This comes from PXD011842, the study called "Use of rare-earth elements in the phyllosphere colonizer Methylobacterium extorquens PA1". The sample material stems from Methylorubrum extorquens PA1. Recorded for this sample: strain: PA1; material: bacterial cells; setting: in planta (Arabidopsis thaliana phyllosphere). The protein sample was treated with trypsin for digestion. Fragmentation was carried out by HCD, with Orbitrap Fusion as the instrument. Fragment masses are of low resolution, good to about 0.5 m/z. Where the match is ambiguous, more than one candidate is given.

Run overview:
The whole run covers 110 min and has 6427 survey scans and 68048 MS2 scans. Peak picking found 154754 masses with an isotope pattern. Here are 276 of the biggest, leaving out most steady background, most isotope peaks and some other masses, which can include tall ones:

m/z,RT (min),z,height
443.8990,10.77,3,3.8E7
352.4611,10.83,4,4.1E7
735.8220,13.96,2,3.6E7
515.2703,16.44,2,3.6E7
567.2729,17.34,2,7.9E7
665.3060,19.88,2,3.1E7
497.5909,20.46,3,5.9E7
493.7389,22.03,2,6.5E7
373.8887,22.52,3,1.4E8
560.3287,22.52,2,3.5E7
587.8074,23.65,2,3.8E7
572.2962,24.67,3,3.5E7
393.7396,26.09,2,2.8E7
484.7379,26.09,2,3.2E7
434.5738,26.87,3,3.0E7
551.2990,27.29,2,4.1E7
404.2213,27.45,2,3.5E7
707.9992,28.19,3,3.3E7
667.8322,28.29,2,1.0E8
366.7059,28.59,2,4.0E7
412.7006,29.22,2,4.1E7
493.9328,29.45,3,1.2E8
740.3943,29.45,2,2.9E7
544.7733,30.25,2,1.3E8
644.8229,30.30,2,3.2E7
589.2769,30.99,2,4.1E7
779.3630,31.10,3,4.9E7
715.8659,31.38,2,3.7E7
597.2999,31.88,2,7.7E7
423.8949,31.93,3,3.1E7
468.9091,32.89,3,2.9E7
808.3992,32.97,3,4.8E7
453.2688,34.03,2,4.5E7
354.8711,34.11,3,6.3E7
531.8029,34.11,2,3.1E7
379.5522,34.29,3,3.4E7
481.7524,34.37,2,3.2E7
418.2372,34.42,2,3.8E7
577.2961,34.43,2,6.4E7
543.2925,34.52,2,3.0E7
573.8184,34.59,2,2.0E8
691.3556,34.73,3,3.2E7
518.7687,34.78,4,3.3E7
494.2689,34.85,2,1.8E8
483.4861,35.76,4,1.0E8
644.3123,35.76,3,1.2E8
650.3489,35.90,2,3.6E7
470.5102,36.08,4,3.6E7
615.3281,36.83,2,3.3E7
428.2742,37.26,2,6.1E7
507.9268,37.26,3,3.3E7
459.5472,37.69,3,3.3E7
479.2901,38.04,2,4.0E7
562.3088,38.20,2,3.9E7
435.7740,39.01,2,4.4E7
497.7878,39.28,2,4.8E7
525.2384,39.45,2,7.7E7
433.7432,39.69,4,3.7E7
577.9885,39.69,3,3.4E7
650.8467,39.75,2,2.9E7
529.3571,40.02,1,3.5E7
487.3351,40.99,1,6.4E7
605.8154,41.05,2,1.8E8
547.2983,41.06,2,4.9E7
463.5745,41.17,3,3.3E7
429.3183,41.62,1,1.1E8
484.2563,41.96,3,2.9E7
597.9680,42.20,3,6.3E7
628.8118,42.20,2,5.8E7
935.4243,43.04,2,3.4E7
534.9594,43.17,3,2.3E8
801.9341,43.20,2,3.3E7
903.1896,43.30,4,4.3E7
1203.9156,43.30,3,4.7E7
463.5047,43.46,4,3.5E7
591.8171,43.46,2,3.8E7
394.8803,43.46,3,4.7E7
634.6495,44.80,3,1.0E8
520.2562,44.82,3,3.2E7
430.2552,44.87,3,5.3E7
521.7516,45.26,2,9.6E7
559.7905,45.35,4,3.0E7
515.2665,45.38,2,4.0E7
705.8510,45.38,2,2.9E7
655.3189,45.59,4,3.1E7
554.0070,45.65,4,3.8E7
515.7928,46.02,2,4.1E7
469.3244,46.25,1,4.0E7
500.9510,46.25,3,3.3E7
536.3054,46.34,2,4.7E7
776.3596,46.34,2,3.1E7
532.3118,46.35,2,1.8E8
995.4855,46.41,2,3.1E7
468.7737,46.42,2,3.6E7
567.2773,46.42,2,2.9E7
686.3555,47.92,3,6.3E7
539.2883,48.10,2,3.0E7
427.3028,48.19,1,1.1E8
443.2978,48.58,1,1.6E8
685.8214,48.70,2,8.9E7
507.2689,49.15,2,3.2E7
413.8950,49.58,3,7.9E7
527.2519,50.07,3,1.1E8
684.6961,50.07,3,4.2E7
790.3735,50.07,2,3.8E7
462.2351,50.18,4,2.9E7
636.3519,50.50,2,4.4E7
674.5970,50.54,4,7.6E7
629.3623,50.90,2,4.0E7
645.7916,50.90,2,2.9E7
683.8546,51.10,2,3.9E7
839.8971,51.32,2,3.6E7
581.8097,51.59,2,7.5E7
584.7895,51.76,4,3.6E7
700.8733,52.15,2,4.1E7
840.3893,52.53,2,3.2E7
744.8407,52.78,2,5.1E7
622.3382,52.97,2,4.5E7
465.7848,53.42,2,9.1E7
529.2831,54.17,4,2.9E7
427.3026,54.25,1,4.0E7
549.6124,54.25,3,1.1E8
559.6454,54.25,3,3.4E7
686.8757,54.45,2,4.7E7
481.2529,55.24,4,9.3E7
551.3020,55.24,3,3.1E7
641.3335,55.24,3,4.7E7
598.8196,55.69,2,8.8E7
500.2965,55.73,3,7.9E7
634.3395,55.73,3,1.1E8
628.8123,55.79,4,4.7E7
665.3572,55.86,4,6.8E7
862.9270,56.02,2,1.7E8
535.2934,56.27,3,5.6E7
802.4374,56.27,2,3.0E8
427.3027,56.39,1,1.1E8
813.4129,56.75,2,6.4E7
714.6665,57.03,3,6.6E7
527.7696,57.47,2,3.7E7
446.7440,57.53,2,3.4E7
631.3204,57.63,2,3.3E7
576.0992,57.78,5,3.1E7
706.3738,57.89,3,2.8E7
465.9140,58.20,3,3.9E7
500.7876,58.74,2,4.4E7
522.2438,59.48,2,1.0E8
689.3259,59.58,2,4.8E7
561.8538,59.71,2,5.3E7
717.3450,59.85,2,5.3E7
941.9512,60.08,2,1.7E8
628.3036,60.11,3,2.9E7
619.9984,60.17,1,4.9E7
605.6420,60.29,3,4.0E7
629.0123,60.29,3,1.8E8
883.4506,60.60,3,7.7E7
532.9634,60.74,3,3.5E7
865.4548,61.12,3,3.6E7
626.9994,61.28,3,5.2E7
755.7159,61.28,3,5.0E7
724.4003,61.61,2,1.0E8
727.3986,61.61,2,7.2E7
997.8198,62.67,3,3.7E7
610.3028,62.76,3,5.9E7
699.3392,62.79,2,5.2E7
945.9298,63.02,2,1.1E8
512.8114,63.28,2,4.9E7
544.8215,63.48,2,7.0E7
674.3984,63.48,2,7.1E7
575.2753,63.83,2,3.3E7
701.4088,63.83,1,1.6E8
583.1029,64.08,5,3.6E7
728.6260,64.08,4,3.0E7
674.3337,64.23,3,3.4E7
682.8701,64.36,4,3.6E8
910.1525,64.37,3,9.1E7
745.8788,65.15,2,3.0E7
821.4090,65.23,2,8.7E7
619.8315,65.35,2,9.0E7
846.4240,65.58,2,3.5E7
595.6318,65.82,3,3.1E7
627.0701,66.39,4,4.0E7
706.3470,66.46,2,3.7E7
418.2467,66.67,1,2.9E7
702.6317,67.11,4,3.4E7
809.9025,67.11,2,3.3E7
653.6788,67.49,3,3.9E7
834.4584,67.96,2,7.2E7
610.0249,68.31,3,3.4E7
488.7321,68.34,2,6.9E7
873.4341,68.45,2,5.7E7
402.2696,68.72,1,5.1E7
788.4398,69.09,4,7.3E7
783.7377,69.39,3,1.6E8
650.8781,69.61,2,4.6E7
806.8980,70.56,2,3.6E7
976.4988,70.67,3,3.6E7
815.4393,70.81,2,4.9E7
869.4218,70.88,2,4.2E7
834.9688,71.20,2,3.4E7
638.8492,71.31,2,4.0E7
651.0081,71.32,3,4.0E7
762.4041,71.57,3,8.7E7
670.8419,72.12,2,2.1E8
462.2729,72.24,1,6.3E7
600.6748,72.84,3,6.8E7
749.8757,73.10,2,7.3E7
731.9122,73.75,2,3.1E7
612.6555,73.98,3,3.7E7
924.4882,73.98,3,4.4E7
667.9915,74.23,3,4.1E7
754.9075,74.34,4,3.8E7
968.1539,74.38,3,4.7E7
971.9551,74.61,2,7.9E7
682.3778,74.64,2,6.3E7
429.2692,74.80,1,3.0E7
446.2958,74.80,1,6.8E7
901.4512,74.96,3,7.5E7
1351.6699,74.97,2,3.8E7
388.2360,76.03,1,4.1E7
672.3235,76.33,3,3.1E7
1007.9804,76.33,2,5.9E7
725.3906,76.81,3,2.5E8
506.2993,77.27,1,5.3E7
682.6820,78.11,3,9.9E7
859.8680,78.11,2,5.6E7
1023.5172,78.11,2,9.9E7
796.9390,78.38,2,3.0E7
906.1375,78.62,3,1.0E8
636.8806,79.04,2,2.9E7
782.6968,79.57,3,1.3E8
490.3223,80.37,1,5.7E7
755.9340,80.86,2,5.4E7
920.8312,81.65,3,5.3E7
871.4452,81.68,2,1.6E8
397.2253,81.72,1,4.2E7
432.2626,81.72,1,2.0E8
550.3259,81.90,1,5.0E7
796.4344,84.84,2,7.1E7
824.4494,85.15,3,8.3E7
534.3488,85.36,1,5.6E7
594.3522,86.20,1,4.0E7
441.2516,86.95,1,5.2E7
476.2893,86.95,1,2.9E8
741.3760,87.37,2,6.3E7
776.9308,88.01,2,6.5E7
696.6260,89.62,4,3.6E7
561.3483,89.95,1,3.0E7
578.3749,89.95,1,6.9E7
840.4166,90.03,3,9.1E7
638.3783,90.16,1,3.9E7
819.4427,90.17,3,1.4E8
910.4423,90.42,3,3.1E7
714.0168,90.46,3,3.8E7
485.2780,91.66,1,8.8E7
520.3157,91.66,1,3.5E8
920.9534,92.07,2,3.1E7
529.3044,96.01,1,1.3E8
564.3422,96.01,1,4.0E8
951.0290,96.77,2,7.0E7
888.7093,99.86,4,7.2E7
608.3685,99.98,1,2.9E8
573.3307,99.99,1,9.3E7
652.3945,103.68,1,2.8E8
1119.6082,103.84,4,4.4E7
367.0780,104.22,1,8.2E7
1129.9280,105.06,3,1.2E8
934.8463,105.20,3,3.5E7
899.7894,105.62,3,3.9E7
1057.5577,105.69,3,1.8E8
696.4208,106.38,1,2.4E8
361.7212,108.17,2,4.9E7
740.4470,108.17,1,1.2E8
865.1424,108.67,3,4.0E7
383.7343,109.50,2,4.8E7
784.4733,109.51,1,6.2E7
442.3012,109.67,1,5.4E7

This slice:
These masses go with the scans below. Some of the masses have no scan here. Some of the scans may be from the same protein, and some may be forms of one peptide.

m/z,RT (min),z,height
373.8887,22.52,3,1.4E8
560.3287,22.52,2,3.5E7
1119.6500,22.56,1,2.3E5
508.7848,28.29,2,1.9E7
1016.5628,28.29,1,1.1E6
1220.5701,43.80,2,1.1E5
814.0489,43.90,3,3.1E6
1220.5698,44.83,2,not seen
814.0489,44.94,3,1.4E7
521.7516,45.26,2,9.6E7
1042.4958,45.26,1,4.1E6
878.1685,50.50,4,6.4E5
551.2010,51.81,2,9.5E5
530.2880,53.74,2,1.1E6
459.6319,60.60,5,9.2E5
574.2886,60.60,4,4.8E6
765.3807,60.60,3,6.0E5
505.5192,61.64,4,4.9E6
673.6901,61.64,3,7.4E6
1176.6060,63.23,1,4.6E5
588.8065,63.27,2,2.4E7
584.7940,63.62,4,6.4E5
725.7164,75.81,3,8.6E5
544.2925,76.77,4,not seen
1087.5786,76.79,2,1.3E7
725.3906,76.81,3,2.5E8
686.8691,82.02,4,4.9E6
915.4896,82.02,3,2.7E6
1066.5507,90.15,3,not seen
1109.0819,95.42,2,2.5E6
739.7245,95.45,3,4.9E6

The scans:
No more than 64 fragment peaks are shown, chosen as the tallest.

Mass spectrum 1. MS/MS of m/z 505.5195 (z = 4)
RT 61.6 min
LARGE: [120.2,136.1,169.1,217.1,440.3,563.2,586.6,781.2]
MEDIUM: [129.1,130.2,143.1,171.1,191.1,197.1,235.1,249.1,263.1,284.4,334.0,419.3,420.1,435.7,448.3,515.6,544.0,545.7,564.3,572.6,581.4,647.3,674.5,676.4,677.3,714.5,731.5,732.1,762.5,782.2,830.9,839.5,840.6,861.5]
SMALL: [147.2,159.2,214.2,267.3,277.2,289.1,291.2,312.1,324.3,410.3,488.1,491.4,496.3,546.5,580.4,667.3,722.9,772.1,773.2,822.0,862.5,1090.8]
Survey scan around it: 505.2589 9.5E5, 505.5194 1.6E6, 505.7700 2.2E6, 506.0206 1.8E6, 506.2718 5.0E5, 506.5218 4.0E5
Candidate: FDPVVNWATKVDLDKGSK (confidence 0.99)
Annotation:
m/z 120.2: imm(F)
m/z 586.6: y16³⁺
m/z 781.2: y14²⁺
m/z 263.1: b2
m/z 235.1: a2
m/z 129.1: y1-H2O
m/z 674.5: y12²⁺
m/z 581.4: y11²⁺
m/z 731.5: y13²⁺
m/z 419.3: y4
m/z 762.5: y7
m/z 861.5: y8
m/z 647.3: y6
m/z 545.7: y10²⁺
m/z 830.9: y15²⁺
m/z 159.2: imm(W)
m/z 862.5: y8+i
m/z 147.2: y1
m/z 291.2: y3
m/z 324.3: y6²⁺
m/z 488.1: y13³⁺

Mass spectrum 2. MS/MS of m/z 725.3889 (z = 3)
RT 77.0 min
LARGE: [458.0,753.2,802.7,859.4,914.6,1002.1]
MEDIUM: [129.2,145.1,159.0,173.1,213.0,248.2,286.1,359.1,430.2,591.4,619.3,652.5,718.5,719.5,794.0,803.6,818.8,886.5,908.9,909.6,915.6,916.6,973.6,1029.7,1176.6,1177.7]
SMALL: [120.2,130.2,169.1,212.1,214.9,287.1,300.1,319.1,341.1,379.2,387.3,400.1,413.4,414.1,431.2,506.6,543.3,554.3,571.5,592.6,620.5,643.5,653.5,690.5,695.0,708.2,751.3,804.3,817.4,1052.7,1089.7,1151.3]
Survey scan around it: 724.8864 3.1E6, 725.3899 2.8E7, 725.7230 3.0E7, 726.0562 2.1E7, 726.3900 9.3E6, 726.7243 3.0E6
Candidate: ATGEVLVAEKFDPVVNWATK (confidence 0.99)
Annotation:
m/z 859.4: y15²⁺
m/z 753.2: y13²⁺
m/z 914.6: y8
m/z 802.7: y14²⁺
m/z 458.0: y8²⁺ or b5
m/z 915.6: y8+i
m/z 359.1: b4
m/z 1176.6: y10
m/z 908.9: y16²⁺
m/z 718.5: y6
m/z 173.1: b2
m/z 1177.7: y10+i
m/z 145.1: a2
m/z 129.2: y1-H2O
m/z 619.3: y5
m/z 1029.7: y9
m/z 159.0: imm(W)
m/z 248.2: y2
m/z 571.5: b6
m/z 341.1: b4-H2O
m/z 319.1: y3
m/z 817.4: y7
m/z 212.1: b3-H2O
m/z 120.2: imm(F)
m/z 543.3: a6

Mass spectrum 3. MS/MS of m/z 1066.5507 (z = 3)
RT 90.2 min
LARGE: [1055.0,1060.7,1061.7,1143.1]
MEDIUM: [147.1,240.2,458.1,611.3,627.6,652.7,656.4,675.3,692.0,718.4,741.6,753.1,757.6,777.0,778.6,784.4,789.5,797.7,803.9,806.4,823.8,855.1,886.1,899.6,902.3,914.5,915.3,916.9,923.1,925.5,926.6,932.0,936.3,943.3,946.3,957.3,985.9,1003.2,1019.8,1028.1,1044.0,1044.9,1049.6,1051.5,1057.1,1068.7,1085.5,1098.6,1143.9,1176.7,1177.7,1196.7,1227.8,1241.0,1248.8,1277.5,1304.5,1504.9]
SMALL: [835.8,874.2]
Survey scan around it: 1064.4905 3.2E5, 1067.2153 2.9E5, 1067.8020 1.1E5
Relative to scan 2, this peptide measures about 1023.49 Da heavier. Shared peaks include scan 2's y6, y8 and y10.
Candidate: NGFGYTLDRATGEVLVAEKFDPVVNWATK (confidence 0.90)
Annotation:
m/z 1143.1: b21²⁺
m/z 1060.7: parent-H2O³⁺
m/z 741.6: b14²⁺
m/z 914.5: y8
m/z 753.1: b7
m/z 1241.0: b23²⁺
m/z 692.0: b13²⁺
m/z 915.3: y8+i
m/z 1504.9: y13 or y27-H2O²⁺
m/z 1304.5: y11
m/z 1085.5: b20²⁺
m/z 627.6: b12²⁺
m/z 147.1: y1
m/z 1176.7: y10
m/z 797.7: b15²⁺
m/z 652.7: y11²⁺
m/z 899.6: y16-H2O²⁺
m/z 718.4: y6

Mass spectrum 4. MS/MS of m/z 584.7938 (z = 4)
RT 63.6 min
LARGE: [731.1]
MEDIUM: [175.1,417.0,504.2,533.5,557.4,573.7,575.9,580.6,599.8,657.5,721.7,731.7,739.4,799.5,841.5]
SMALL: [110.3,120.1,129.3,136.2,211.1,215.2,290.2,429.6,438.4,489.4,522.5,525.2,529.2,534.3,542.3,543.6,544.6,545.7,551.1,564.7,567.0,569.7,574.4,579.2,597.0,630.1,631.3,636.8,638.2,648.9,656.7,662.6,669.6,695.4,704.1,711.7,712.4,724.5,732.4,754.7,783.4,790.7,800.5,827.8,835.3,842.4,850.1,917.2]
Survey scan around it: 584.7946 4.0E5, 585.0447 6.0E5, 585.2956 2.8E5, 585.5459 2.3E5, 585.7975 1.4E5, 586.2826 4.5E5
Candidate: (carb)-DRPLLTHFDRNGFGYTLDR (confidence 0.70)
Annotation:
m/z 731.1: y12²⁺
m/z 533.5: y13³⁺
m/z 580.6: parent-H2O⁴⁺
m/z 175.1: y1
m/z 504.2: y4
m/z 739.4: b6
m/z 599.8: y10²⁺
m/z 799.5: y13²⁺
m/z 657.5: y11²⁺
m/z 638.2: b5
m/z 835.3: b14²⁺
m/z 525.2: b4
m/z 724.5: b12-H2O²⁺ or y6
m/z 120.1: imm(F)
m/z 569.7: b9²⁺
m/z 850.1: y14²⁺
m/z 136.2: imm(Y)
m/z 917.2: b15²⁺
m/z 290.2: y2

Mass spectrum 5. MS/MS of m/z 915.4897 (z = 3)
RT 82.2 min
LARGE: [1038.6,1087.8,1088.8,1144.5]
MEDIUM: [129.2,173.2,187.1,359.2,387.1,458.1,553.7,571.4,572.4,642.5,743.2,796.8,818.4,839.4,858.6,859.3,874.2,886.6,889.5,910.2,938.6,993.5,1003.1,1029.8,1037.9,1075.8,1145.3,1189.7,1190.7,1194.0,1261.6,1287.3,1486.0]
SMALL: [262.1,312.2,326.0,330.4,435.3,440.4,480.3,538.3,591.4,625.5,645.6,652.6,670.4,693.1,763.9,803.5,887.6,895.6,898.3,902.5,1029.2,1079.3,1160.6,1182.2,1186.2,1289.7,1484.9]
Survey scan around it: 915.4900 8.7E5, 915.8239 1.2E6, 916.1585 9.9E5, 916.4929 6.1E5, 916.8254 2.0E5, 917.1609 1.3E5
Against scan 2, this peptide measures about 570.30 Da heavier. The peaks in common include that scan's b2 and b4. Shifted by that mass, divided by the ion's charge: that scan's y2 to 818.4 (y7 here), y3 to 889.5 (y8 here), y5 to 1189.7 (y10 here), y8 to 1484.9 (y13 here), y14²⁺ to 1087.8 (y19²⁺ here).
Candidate: ATGEVLVAEKFDPVVNWATKVDLDK (confidence 0.99)
Annotation:
m/z 1144.5: y20²⁺
m/z 1087.8: y19²⁺
m/z 743.2: y13²⁺
m/z 858.6: y23³⁺
m/z 1189.7: y10
m/z 889.5: y8
m/z 818.4: y7
m/z 458.1: b5
m/z 359.2: b4
m/z 874.2: y15²⁺
m/z 1190.7: y10+i
m/z 839.4: y22³⁺
m/z 173.2: b2
m/z 572.4: y5-NH3
m/z 571.4: b6 or y5-H2O
m/z 1194.0: y21²⁺
m/z 262.1: y2
m/z 670.4: b7
m/z 1029.2: y18-H2O²⁺
m/z 1484.9: y13
m/z 538.3: y9²⁺

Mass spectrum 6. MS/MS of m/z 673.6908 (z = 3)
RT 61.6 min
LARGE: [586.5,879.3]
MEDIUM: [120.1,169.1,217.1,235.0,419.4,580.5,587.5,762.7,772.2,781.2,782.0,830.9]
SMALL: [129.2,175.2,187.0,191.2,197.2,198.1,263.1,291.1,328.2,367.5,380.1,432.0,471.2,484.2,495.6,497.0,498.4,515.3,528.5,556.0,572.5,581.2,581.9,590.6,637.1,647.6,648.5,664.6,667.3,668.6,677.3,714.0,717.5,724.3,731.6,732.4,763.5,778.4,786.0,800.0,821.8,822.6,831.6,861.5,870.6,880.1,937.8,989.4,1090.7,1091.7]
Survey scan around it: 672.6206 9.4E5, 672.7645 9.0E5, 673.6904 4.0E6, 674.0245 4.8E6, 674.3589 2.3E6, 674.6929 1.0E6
The same neutral mass as scan 1, in a different charge state and at about the same time. Shared peaks include scan 1's b2, y4, y8, y11²⁺, y13²⁺, y14²⁺, y15²⁺ and y16³⁺.
Candidate: FDPVVNWATKVDLDKGSK (confidence 0.99)
Annotation:
m/z 586.5: y16³⁺
m/z 879.3: y16²⁺
m/z 781.2: y14²⁺
m/z 120.1: imm(F)
m/z 830.9: y15²⁺
m/z 419.4: y4
m/z 772.2: y14-H2O²⁺
m/z 263.1: b2
m/z 731.6: y13²⁺
m/z 861.5: y8
m/z 129.2: y1-H2O
m/z 581.2: y11²⁺
m/z 1090.7: y10
m/z 495.6: y9²⁺

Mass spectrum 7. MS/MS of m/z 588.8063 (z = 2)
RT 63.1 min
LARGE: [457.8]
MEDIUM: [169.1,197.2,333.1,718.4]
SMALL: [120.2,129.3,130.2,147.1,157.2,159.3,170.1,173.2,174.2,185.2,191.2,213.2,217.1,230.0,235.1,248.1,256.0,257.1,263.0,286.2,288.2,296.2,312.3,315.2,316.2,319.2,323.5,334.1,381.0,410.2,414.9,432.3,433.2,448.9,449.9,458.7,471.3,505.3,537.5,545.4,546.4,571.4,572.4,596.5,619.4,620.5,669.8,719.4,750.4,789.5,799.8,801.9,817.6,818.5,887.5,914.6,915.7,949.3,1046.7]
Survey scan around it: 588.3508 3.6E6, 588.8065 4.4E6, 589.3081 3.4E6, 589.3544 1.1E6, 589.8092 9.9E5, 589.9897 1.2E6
Compared with scan 6, the neutral mass is about 842.45 Da lighter. Shared peaks include scan 6's b2. Shifted by that mass, divided by the ion's charge: that scan's y10 to 248.1 (y2 here), y16²⁺ to 457.8 (y8²⁺ here).
Candidate: FDPVVNWATK (confidence 0.99)
Annotation:
m/z 457.8: y8²⁺
m/z 718.4: y6
m/z 817.6: y7
m/z 914.6: y8
m/z 235.1: a2
m/z 159.3: imm(W)
m/z 719.4: y6+i
m/z 619.4: y5
m/z 263.0: b2
m/z 147.1: y1
m/z 818.5: y7+i
m/z 915.7: y8+i
m/z 248.1: y2
m/z 319.2: y3
m/z 620.5: y5+i
m/z 505.3: y4

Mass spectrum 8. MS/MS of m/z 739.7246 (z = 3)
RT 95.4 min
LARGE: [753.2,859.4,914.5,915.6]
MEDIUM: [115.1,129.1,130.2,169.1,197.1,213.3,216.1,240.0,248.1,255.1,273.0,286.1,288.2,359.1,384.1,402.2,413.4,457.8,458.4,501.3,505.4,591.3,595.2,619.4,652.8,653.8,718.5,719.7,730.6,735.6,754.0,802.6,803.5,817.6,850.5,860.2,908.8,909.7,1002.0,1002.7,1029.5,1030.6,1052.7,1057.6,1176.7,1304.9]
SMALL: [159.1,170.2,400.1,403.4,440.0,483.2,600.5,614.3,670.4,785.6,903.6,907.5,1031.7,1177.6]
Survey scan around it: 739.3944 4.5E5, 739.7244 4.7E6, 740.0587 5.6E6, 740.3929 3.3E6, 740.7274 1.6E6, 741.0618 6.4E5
Compared with scan 2, this peptide measures about 43.01 Da heavier. Recurring here: scan 2's y7, y8, y9, y10, y13²⁺, y14²⁺, y15²⁺ and y16²⁺. Shifted by that mass: scan 2's b2 to 216.1, b4 to 402.2, b6 to 614.3.
Candidate: (carb)-ATGEVLVAEKFDPVVNWATK (confidence 0.65)
Annotation:
m/z 859.4: y15²⁺
m/z 914.5: y8
m/z 915.6: y8+i
m/z 753.2: y13²⁺
m/z 1176.7: y10
m/z 908.8: y16²⁺
m/z 802.6: y14²⁺
m/z 1029.5: y9
m/z 402.2: b4
m/z 619.4: y5
m/z 273.0: b3
m/z 501.3: b5
m/z 129.1: y1-H2O
m/z 718.5: y6
m/z 216.1: b2
m/z 255.1: b3-H2O
m/z 248.1: y2
m/z 384.1: b4-H2O
m/z 1002.0: y18²⁺
m/z 457.8: y8²⁺
m/z 115.1: b1
m/z 505.4: y4
m/z 1030.6: y9+i
m/z 817.6: y7
m/z 595.2: b11²⁺
m/z 483.2: b5-H2O
m/z 1177.6: y10+i
m/z 159.1: imm(W)
m/z 614.3: b6

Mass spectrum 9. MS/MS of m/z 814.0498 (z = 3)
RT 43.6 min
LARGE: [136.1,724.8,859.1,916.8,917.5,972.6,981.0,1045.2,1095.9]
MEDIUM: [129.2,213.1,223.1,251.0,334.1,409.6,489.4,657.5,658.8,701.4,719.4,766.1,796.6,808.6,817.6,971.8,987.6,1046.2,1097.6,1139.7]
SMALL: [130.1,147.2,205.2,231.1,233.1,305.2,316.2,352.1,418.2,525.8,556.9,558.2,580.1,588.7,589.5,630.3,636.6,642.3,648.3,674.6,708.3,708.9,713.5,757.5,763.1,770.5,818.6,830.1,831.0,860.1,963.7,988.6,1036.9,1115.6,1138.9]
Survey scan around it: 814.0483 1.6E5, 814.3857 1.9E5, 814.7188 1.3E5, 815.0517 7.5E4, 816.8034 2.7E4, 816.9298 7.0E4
Candidate: YSTEQN(deam)GEDVNSKGIC(cam)PAALGTK (confidence 0.85)
Annotation:
m/z 859.1: y17²⁺
m/z 916.8: y18²⁺
m/z 136.1: imm(Y)
m/z 1095.9: y21²⁺
m/z 1045.2: y20²⁺
m/z 658.8: y13²⁺
m/z 223.1: a2
m/z 657.5: y7
m/z 766.1: y15²⁺
m/z 251.0: b2
m/z 817.6: y8
m/z 987.6: y10
m/z 129.2: y1-H2O
m/z 334.1: b3-H2O
m/z 489.4: y5
m/z 418.2: y4
m/z 231.1: y2-NH3
m/z 818.6: y8+i
m/z 708.3: y14²⁺
m/z 233.1: b2-H2O
m/z 558.2: y11²⁺
m/z 147.2: y1
m/z 305.2: y3
m/z 352.1: b3
m/z 988.6: y10+i
m/z 1115.6: y11

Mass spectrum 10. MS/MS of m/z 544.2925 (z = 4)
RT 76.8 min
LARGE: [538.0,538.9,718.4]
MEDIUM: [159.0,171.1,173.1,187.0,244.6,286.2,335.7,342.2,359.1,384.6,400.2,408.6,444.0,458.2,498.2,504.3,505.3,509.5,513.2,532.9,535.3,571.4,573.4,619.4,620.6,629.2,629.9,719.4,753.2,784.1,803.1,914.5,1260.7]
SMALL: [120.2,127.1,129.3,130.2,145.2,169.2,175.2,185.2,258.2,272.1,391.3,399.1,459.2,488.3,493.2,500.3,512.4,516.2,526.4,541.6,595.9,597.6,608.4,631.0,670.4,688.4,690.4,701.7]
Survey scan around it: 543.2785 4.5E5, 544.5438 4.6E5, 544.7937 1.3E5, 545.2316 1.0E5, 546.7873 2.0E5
Same neutral mass as scan 2, at another charge and at about the same time. The peaks in common include scan 2's b2, b4, b6, y5, y6, y8 and y13²⁺.
Candidate: ATGEVLVAEKFDPVVNWATK (confidence 0.99)
Annotation:
m/z 718.4: y6
m/z 505.3: y4
m/z 619.4: y5
m/z 458.2: b5
m/z 719.4: y6+i
m/z 753.2: y13²⁺
m/z 159.0: imm(W)
m/z 573.4: b11²⁺ or y15³⁺
m/z 359.1: b4
m/z 914.5: y8
m/z 571.4: b6
m/z 173.1: b2
m/z 1260.7: b12
m/z 459.2: b5+i
m/z 120.2: imm(F)
m/z 145.2: a2
m/z 488.3: y4-NH3
m/z 670.4: b7
m/z 130.2: y1-NH3

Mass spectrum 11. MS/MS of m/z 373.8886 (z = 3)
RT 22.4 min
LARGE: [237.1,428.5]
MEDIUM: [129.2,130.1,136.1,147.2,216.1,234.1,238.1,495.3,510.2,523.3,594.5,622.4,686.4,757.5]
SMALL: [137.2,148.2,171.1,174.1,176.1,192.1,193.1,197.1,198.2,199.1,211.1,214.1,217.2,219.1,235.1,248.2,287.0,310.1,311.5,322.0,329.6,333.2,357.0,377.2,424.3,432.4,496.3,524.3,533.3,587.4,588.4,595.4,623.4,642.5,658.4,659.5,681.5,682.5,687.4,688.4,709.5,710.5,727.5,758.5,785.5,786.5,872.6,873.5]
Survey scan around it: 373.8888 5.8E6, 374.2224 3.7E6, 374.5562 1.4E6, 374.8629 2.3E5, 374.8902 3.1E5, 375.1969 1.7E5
Candidate: TYGRPLVVSK (confidence 0.99)
Annotation:
m/z 237.1: a2
m/z 428.5: y8²⁺
m/z 234.1: y2
m/z 129.2: y1-H2O
m/z 136.1: imm(Y)
m/z 147.2: y1
m/z 510.2: y9²⁺
m/z 216.1: y2-H2O
m/z 333.2: y3
m/z 642.5: y6
m/z 432.4: y4

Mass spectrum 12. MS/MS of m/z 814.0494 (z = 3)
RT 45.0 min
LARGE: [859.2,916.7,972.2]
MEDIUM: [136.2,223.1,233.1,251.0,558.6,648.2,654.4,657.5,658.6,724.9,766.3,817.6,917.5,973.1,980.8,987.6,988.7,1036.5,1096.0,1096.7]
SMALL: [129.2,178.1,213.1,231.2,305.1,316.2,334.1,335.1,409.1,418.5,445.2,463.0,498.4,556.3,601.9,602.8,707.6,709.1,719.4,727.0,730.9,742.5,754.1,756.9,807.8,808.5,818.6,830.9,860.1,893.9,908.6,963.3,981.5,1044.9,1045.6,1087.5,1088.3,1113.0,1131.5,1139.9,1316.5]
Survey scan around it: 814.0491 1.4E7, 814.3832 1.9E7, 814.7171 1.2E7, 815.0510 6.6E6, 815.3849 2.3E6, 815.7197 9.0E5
Same precursor as scan 9. The peaks in common include that scan's y8, y10, y11²⁺, y15²⁺, y17²⁺, y18²⁺, y20²⁺ and y21²⁺.
Candidate: YSTEQN(deam)GEDVNSKGIC(cam)PAALGTK (confidence 0.55) or YSTEQNGEDVN(deam)SKGIC(cam)PAALGTK (confidence 0.20)
Same sequence; the site is what is uncertain.
Annotation, assuming the first:
m/z 916.7: y18²⁺
m/z 859.2: y17²⁺
m/z 980.8: y19²⁺
m/z 1096.0: y21²⁺
m/z 136.2: imm(Y)
m/z 987.6: y10
m/z 657.5: y7
m/z 558.6: y11²⁺
m/z 766.3: y15²⁺
m/z 223.1: a2
m/z 988.7: y10+i
m/z 251.0: b2
m/z 654.4: b12-H2O²⁺ or y19³⁺
m/z 817.6: y8
m/z 233.1: b2-H2O
m/z 830.9: y16²⁺
m/z 305.1: y3
m/z 601.9: y12²⁺
m/z 818.6: y8+i
m/z 231.2: y2-NH3
m/z 418.5: y4
m/z 730.9: y21³⁺
m/z 1044.9: y20²⁺
m/z 129.2: y1-H2O
m/z 808.5: parent-H2O³⁺

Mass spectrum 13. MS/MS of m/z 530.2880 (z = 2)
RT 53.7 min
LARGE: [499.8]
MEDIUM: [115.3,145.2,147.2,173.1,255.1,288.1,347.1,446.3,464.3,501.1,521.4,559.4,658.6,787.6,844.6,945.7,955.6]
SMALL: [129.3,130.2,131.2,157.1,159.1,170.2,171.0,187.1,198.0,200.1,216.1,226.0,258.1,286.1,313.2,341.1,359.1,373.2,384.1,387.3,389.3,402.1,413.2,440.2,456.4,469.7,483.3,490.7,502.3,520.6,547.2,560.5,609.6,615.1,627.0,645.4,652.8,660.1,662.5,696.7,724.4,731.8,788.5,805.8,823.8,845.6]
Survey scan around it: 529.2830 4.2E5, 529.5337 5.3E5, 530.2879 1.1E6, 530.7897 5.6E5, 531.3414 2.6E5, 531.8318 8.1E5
Candidate: (carb)-ATGEVLVAEK (confidence 0.75)
Annotation:
m/z 658.6: y6
m/z 844.6: y8
m/z 559.4: y5
m/z 347.1: y3
m/z 446.3: y4
m/z 521.4: parent-H2O²⁺
m/z 115.3: b1
m/z 787.6: y7
m/z 147.2: y1
m/z 255.1: b3-H2O
m/z 945.7: y9
m/z 198.0: b2-H2O
m/z 130.2: y1-NH3
m/z 845.6: y8+i
m/z 402.1: b4
m/z 788.5: y7+i
m/z 129.3: y1-H2O
m/z 560.5: y5+i
m/z 216.1: b2
m/z 258.1: y2-H2O
m/z 483.3: b5-H2O

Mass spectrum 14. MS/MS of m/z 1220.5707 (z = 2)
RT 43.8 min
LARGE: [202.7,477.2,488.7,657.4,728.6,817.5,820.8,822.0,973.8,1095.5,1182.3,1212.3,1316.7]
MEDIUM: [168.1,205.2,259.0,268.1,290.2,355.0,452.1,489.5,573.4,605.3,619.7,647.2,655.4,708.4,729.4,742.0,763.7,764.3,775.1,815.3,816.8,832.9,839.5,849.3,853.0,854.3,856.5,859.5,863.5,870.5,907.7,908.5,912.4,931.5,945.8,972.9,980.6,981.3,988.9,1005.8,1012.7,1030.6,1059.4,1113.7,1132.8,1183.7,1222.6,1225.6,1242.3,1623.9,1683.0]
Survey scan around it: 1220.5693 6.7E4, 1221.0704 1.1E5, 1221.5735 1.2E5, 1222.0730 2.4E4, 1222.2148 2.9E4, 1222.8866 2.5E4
The same neutral mass as scan 9, in a different charge state and at about the same time. Shared peaks include scan 9's y7, y8, y14²⁺ and y21²⁺.
Candidate: YSTEQN(deam)GEDVNSKGIC(cam)PAALGTK (confidence 0.55) or YSTEQ(deam)NGEDVNSKGIC(cam)PAALGTK (confidence 0.10)
Same sequence; the site is what is uncertain.
Annotation, assuming the first:
m/z 1095.5: y21²⁺
m/z 657.4: y7
m/z 817.5: y8
m/z 1316.7: y13
m/z 1623.9: b15
m/z 708.4: y14²⁺
m/z 764.3: b7-NH3
m/z 980.6: y19²⁺

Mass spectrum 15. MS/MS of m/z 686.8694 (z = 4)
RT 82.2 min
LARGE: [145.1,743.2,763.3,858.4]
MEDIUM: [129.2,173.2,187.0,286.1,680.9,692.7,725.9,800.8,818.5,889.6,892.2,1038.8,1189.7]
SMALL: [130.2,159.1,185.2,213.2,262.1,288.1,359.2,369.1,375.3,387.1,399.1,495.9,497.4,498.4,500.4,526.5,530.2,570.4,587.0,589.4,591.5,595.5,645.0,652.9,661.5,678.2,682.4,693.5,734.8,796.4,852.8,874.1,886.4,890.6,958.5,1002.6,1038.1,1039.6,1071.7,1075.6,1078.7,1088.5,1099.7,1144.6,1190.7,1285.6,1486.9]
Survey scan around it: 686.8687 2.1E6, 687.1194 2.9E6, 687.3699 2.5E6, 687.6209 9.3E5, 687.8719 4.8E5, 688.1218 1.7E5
The same neutral mass as scan 5, at another charge and at about the same time. Recurring here: scan 5's y2, y7, y8, y10, y13²⁺, y15²⁺, y20²⁺ and y23³⁺.
Candidate: ATGEVLVAEKFDPVVNWATKVDLDK (confidence 0.99)
Annotation:
m/z 858.4: y23³⁺
m/z 743.2: y13²⁺
m/z 145.1: a2
m/z 763.3: y20³⁺
m/z 692.7: y18³⁺
m/z 173.2: b2
m/z 892.2: y24³⁺
m/z 889.6: y8
m/z 818.5: y7
m/z 129.2: y1-H2O
m/z 1189.7: y10
m/z 800.8: y14²⁺
m/z 796.4: y21³⁺
m/z 1075.6: y9
m/z 595.5: y10²⁺
m/z 359.2: b4
m/z 262.1: y2
m/z 1144.6: y20²⁺
m/z 1002.6: y17²⁺
m/z 495.9: y13³⁺
m/z 1190.7: y10+i
m/z 159.1: imm(W)
m/z 375.3: y3
m/z 1038.1: y18²⁺
m/z 874.1: y15²⁺
m/z 645.0: y11²⁺
m/z 890.6: y8+i
m/z 589.4: y5
m/z 682.4: parent-H2O⁴⁺

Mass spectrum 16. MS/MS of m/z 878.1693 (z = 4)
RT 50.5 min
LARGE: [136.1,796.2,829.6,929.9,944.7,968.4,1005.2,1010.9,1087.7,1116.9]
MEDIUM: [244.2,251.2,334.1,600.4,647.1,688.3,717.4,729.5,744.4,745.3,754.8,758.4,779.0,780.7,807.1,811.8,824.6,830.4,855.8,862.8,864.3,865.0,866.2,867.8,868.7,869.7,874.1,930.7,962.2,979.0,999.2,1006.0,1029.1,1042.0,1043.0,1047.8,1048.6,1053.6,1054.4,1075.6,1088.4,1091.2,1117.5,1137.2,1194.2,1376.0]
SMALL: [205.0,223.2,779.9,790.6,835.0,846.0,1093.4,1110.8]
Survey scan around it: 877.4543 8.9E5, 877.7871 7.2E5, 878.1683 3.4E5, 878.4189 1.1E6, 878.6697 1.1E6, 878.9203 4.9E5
Candidate: YSTEQNGEDVNSKGIC(cam)PAALGTKDQQ(deam)PAAFSPK (confidence 0.55) or YSTEQNGEDVNSKGIC(cam)PAALGTKDQ(deam)QPAAFSPK (confidence 0.25) or YSTEQN(deam)GEDVNSKGIC(cam)PAALGTKDQQPAAFSPK (confidence 0.10)
Same sequence; the site is what is uncertain.
Annotation, assuming the first:
m/z 1087.7: b21-H2O²⁺ or y31³⁺
m/z 929.9: y27³⁺
m/z 829.6: y24³⁺
m/z 136.1: imm(Y)
m/z 944.7: y18²⁺
m/z 867.8: y25³⁺
m/z 811.8: b15²⁺
m/z 864.3: y17²⁺
m/z 1053.6: y30³⁺
m/z 758.4: y22³⁺
m/z 729.5: y21³⁺
m/z 244.2: y2
m/z 807.1: y16-H2O²⁺
m/z 1194.2: y23²⁺
m/z 251.2: b2
m/z 688.3: y13²⁺
m/z 717.4: y7
m/z 334.1: b3-H2O
m/z 1137.2: y22²⁺
m/z 223.2: a2
m/z 1093.4: y21²⁺

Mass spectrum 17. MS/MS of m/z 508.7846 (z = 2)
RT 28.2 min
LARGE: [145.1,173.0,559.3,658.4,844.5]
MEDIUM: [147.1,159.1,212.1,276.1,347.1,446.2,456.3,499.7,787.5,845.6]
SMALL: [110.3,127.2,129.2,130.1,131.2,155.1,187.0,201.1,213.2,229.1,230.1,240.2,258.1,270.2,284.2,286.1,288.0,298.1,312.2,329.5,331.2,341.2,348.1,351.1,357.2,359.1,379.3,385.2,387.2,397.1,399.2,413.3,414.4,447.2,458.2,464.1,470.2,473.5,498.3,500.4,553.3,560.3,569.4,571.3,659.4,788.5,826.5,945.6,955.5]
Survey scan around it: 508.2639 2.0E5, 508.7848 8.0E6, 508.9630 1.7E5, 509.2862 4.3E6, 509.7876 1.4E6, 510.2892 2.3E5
Against scan 10, the neutral mass is about 1157.59 Da lighter. Shared peaks include scan 10's b2, b4, b5 and b6.
Candidate: ATGEVLVAEK (confidence 0.99)
Annotation:
m/z 844.5: y8
m/z 145.1: a2
m/z 173.0: b2
m/z 559.3: y5
m/z 658.4: y6
m/z 347.1: y3
m/z 446.2: y4
m/z 845.6: y8+i
m/z 787.5: y7
m/z 147.1: y1
m/z 212.1: b3-H2O
m/z 276.1: y2
m/z 499.7: parent-H2O²⁺
m/z 155.1: b2-H2O
m/z 258.1: y2-H2O
m/z 659.4: y6+i
m/z 359.1: b4
m/z 331.2: a4
m/z 560.3: y5+i
m/z 447.2: y4+i
m/z 341.2: b4-H2O
m/z 788.5: y7+i
m/z 945.6: y9
m/z 571.3: b6
m/z 230.1: b3
m/z 826.5: y8-H2O
m/z 458.2: b5
m/z 553.3: b6-H2O

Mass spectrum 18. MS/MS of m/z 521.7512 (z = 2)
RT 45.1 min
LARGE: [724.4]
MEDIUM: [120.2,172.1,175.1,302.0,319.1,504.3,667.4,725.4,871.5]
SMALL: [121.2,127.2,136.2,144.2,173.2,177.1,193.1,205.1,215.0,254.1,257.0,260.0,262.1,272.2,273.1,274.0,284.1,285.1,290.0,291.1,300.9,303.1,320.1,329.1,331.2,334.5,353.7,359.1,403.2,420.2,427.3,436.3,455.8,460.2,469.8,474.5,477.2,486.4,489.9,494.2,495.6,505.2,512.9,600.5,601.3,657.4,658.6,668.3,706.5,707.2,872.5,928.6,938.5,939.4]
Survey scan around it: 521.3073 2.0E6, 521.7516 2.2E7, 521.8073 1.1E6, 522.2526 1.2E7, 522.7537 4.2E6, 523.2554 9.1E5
Candidate: NGFGYTLDR (confidence 0.99)
Annotation:
m/z 724.4: y6
m/z 504.3: y4
m/z 120.2: imm(F)
m/z 319.1: b3
m/z 172.1: b2
m/z 667.4: y5
m/z 175.1: y1
m/z 725.4: y6+i
m/z 871.5: y7
m/z 302.0: b3-NH3
m/z 144.2: a2
m/z 512.9: parent-H2O²⁺
m/z 136.2: imm(Y)
m/z 403.2: y3
m/z 290.0: y2
m/z 505.2: y4+i
m/z 928.6: y8
m/z 359.1: b4-NH3
m/z 872.5: y7+i
m/z 273.1: y2-NH3
m/z 668.3: y5+i
m/z 706.5: y6-H2O
m/z 436.3: y7²⁺
m/z 486.4: y4-H2O
m/z 272.2: y2-H2O

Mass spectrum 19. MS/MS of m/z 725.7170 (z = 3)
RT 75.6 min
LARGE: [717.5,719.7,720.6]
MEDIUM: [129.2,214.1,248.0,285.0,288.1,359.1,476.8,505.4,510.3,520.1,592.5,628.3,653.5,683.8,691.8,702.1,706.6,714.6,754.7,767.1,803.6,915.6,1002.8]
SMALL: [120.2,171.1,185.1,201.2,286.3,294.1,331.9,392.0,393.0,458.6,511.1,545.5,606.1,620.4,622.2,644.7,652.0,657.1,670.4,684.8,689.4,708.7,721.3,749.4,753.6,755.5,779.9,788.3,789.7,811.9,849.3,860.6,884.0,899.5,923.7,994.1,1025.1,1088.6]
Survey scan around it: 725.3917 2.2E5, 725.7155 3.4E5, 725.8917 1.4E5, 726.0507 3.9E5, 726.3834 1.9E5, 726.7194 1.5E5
Compared with scan 2, the neutral mass is about 0.98 Da heavier. Recurring here: scan 2's b4, y2 and y13²⁺.
Candidate: ATGEVLVAEKFDPVVN(deam)WATK (confidence 0.95)
Annotation:
m/z 717.5: y12²⁺
m/z 359.1: b4
m/z 505.4: y4
m/z 129.2: y1-H2O
m/z 915.6: y8
m/z 653.5: y11²⁺
m/z 248.0: y2
m/z 620.4: y5
m/z 670.4: b7
m/z 120.2: imm(F)
m/z 753.6: y13²⁺

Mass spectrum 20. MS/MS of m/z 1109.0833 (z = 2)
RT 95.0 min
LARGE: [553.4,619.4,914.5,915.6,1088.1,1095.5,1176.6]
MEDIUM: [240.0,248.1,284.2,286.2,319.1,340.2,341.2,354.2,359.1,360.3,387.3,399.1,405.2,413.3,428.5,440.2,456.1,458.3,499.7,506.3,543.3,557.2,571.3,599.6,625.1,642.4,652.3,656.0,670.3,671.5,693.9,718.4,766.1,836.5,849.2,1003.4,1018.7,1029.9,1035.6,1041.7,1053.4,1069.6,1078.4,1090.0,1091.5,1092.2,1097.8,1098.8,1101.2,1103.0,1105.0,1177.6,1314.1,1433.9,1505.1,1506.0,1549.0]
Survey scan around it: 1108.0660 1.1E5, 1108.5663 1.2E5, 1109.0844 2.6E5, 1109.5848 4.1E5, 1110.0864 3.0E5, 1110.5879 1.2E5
Compared with scan 2, the neutral mass is about 43.01 Da heavier. The peaks in common include that scan's b4, b6, y2, y3, y5, y6, y8 and y10.
Candidate: ATGEVLVAEK(carb)FDPVVNWATK (confidence 0.90)
Annotation:
m/z 914.5: y8
m/z 553.4: b6-H2O
m/z 1176.6: y10
m/z 915.6: y8+i
m/z 619.4: y5
m/z 652.3: b7-H2O or b12²⁺
m/z 718.4: y6
m/z 571.3: b6
m/z 458.3: b5
m/z 670.3: b7
m/z 359.1: b4
m/z 319.1: y3
m/z 1041.7: b10
m/z 642.4: a7
m/z 440.2: b5-H2O
m/z 341.2: b4-H2O
m/z 671.5: b7+i
m/z 1177.6: y10+i
m/z 248.1: y2

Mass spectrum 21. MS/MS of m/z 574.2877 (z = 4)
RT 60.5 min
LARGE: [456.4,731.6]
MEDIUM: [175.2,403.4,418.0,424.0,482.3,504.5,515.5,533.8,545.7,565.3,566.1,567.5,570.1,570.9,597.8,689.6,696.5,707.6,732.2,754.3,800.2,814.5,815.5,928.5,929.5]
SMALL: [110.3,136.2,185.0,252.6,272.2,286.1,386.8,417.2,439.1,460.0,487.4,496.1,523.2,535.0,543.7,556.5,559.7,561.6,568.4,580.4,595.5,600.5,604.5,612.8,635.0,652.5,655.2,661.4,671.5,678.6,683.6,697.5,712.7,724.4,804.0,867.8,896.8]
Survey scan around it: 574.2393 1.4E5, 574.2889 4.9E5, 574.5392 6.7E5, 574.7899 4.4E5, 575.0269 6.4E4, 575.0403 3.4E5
Against scan 18, the neutral mass is about 1251.63 Da heavier. Shared peaks include scan 18's y1, y3, y4, y6 and y8.
Candidate: DRPLLTHFDRN(deam)GFGYTLDR (confidence 0.95)
Annotation:
m/z 456.4: b11³⁺
m/z 731.6: y12²⁺
m/z 533.8: y13³⁺
m/z 928.5: y8
m/z 504.5: y4
m/z 570.1: parent-H2O⁴⁺
m/z 175.2: y1
m/z 800.2: y13²⁺
m/z 403.4: y3
m/z 696.5: b6
m/z 814.5: b14²⁺
m/z 929.5: y8+i
m/z 567.5: a5 or y14³⁺
m/z 595.5: b5
m/z 712.7: b12²⁺
m/z 136.2: imm(Y)
m/z 600.5: y10²⁺
m/z 697.5: b6+i
m/z 110.3: imm(H)
m/z 724.4: y6

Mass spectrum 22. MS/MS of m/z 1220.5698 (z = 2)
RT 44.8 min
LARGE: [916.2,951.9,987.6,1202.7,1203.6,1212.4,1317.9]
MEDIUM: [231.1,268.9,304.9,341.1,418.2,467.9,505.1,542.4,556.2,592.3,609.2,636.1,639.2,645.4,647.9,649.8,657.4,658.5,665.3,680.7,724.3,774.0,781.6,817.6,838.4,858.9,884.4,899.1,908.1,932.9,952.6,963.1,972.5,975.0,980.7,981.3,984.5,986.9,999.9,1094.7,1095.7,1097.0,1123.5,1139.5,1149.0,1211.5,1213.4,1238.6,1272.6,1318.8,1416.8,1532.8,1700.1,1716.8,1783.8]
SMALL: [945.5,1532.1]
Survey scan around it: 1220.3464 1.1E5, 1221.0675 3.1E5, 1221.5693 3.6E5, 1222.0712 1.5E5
Same neutral mass as scan 9, at another charge. A modification may sit on another residue here, which would move the fragments between the two sites. Recurring here: that scan's y4, y7, y8 and y10.
Candidate: YSTEQNGEDVN(deam)SKGIC(cam)PAALGTK (confidence 0.50) or YSTEQN(deam)GEDVNSKGIC(cam)PAALGTK (confidence 0.45)
Same sequence; the site is what is uncertain.
Annotation, assuming the first:
m/z 987.6: y10
m/z 1202.7: y12
m/z 1317.9: y13
m/z 1203.6: y12+i
m/z 657.4: y7
m/z 817.6: y8
m/z 1139.5: y22²⁺
m/z 1211.5: parent-H2O²⁺
m/z 418.2: y4
m/z 1238.6: b11
m/z 1095.7: y21²⁺ or a10
m/z 1416.8: y14
m/z 1123.5: b10
m/z 231.1: y2-NH3
m/z 609.2: b5
m/z 658.5: y7+i
m/z 980.7: y19²⁺
m/z 1318.8: y13+i
m/z 1783.8: b16
m/z 592.3: b5-NH3
m/z 1097.0: b21²⁺
m/z 542.4: y6-H2O

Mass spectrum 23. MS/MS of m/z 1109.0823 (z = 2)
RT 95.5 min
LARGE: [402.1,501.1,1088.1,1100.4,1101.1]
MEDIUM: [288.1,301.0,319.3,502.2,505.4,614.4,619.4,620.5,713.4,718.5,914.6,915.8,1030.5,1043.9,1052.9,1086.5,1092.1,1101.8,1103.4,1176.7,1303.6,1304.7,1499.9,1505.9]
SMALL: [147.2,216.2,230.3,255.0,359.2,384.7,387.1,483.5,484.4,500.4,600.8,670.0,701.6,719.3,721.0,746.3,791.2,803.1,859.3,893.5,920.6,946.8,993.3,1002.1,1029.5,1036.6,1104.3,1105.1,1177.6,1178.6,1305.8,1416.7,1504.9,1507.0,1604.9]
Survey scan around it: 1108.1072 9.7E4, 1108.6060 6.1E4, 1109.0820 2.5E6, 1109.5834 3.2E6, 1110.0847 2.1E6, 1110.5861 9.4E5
Same precursor as scan 20 and at about the same time. A modification may sit on another residue here, which would move the fragments between the two sites. Shared peaks include that scan's y3, y5, y6, y8 and y10.
Candidate: (carb)-ATGEVLVAEKFDPVVNWATK (confidence 0.90)
Annotation:
m/z 501.1: b5
m/z 402.1: b4
m/z 1100.4: parent-H2O²⁺
m/z 914.6: y8
m/z 1304.7: y11
m/z 614.4: b6
m/z 1176.7: y10
m/z 713.4: b7
m/z 619.4: y5
m/z 502.2: b5+i
m/z 1303.6: b12
m/z 319.3: y3
m/z 1499.9: b14
m/z 718.5: y6
m/z 505.4: y4
m/z 1305.8: y11+i
m/z 147.2: y1
m/z 859.3: y15²⁺
m/z 230.3: y2-H2O
m/z 1177.6: y10+i
m/z 1504.9: y13
m/z 216.2: b2
m/z 1029.5: y9
m/z 1416.7: y12-NH3

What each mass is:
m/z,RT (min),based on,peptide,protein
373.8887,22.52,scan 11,TYGRPLVVSK,Putative PQQ-linked dehydrogenase (A0A2N9ATZ4)
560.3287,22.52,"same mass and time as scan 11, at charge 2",TYGRPLVVSK,Putative PQQ-linked dehydrogenase (A0A2N9ATZ4)
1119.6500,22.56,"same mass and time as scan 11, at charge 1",TYGRPLVVSK,Putative PQQ-linked dehydrogenase (A0A2N9ATZ4)
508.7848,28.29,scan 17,ATGEVLVAEK,Putative PQQ-linked dehydrogenase (A0A2N9ATZ4)
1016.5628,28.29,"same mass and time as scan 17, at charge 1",ATGEVLVAEK,Putative PQQ-linked dehydrogenase (A0A2N9ATZ4)
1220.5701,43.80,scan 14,YSTEQN(deam)GEDVNSKGIC(cam)PAALGTK (uncertain),"Putative PQQ-linked dehydrogenase (A0A2N9ATZ4), if the peptide is right"
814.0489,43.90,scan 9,YSTEQN(deam)GEDVNSKGIC(cam)PAALGTK,Putative PQQ-linked dehydrogenase (A0A2N9ATZ4)
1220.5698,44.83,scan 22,YSTEQNGEDVN(deam)SKGIC(cam)PAALGTK (site uncertain),Putative PQQ-linked dehydrogenase (A0A2N9ATZ4)
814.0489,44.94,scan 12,YSTEQN(deam)GEDVNSKGIC(cam)PAALGTK (uncertain),"Putative PQQ-linked dehydrogenase (A0A2N9ATZ4), if the peptide is right"
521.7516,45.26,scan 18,NGFGYTLDR,Putative PQQ-linked dehydrogenase (A0A2N9ATZ4)
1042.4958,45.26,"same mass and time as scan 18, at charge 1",NGFGYTLDR,Putative PQQ-linked dehydrogenase (A0A2N9ATZ4)
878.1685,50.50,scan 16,YSTEQNGEDVNSKGIC(cam)PAALGTKDQQ(deam)PAAFSPK (site uncertain),Putative PQQ-linked dehydrogenase (A0A2N9ATZ4)
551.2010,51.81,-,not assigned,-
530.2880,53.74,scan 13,(carb)-ATGEVLVAEK (uncertain),"Putative PQQ-linked dehydrogenase (A0A2N9ATZ4), if the peptide is right"
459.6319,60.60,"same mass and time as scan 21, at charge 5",DRPLLTHFDRN(deam)GFGYTLDR,Putative PQQ-linked dehydrogenase (A0A2N9ATZ4)
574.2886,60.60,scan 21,DRPLLTHFDRN(deam)GFGYTLDR,Putative PQQ-linked dehydrogenase (A0A2N9ATZ4)
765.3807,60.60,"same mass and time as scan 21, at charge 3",DRPLLTHFDRN(deam)GFGYTLDR,Putative PQQ-linked dehydrogenase (A0A2N9ATZ4)
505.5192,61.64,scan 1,FDPVVNWATKVDLDKGSK,Putative PQQ-linked dehydrogenase (A0A2N9ATZ4)
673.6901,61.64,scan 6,FDPVVNWATKVDLDKGSK,Putative PQQ-linked dehydrogenase (A0A2N9ATZ4)
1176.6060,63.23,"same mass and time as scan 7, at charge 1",FDPVVNWATK,Putative PQQ-linked dehydrogenase (A0A2N9ATZ4)
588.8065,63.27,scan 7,FDPVVNWATK,Putative PQQ-linked dehydrogenase (A0A2N9ATZ4)
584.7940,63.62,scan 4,(carb)-DRPLLTHFDRNGFGYTLDR (uncertain),"Putative PQQ-linked dehydrogenase (A0A2N9ATZ4), if the peptide is right"
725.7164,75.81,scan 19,ATGEVLVAEKFDPVVN(deam)WATK,Putative PQQ-linked dehydrogenase (A0A2N9ATZ4)
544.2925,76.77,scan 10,ATGEVLVAEKFDPVVNWATK,Putative PQQ-linked dehydrogenase (A0A2N9ATZ4)
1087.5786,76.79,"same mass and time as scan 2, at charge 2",ATGEVLVAEKFDPVVNWATK,Putative PQQ-linked dehydrogenase (A0A2N9ATZ4)
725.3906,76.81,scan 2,ATGEVLVAEKFDPVVNWATK,Putative PQQ-linked dehydrogenase (A0A2N9ATZ4)
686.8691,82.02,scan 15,ATGEVLVAEKFDPVVNWATKVDLDK,Putative PQQ-linked dehydrogenase (A0A2N9ATZ4)
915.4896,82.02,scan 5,ATGEVLVAEKFDPVVNWATKVDLDK,Putative PQQ-linked dehydrogenase (A0A2N9ATZ4)
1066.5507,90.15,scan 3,NGFGYTLDRATGEVLVAEKFDPVVNWATK,Putative PQQ-linked dehydrogenase (A0A2N9ATZ4)
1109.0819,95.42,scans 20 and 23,ATGEVLVAEK(carb)FDPVVNWATK,Putative PQQ-linked dehydrogenase (A0A2N9ATZ4)
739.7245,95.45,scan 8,(carb)-ATGEVLVAEKFDPVVNWATK (uncertain),"Putative PQQ-linked dehydrogenase (A0A2N9ATZ4), if the peptide is right"

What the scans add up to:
- Scans 1, 2, 3, 5, 6, 7, 9, 10, 11, 15, 16, 17, 18, 19, 20, 21, 22 and 23: 11 peptides of Putative PQQ-linked dehydrogenase (TK0001_4166, A0A2N9ATZ4, Methylorubrum extorquens). These scans cover residues 341-430 of its 606 residues. Scans 4, 8, 12, 13 and 14 may belong here too.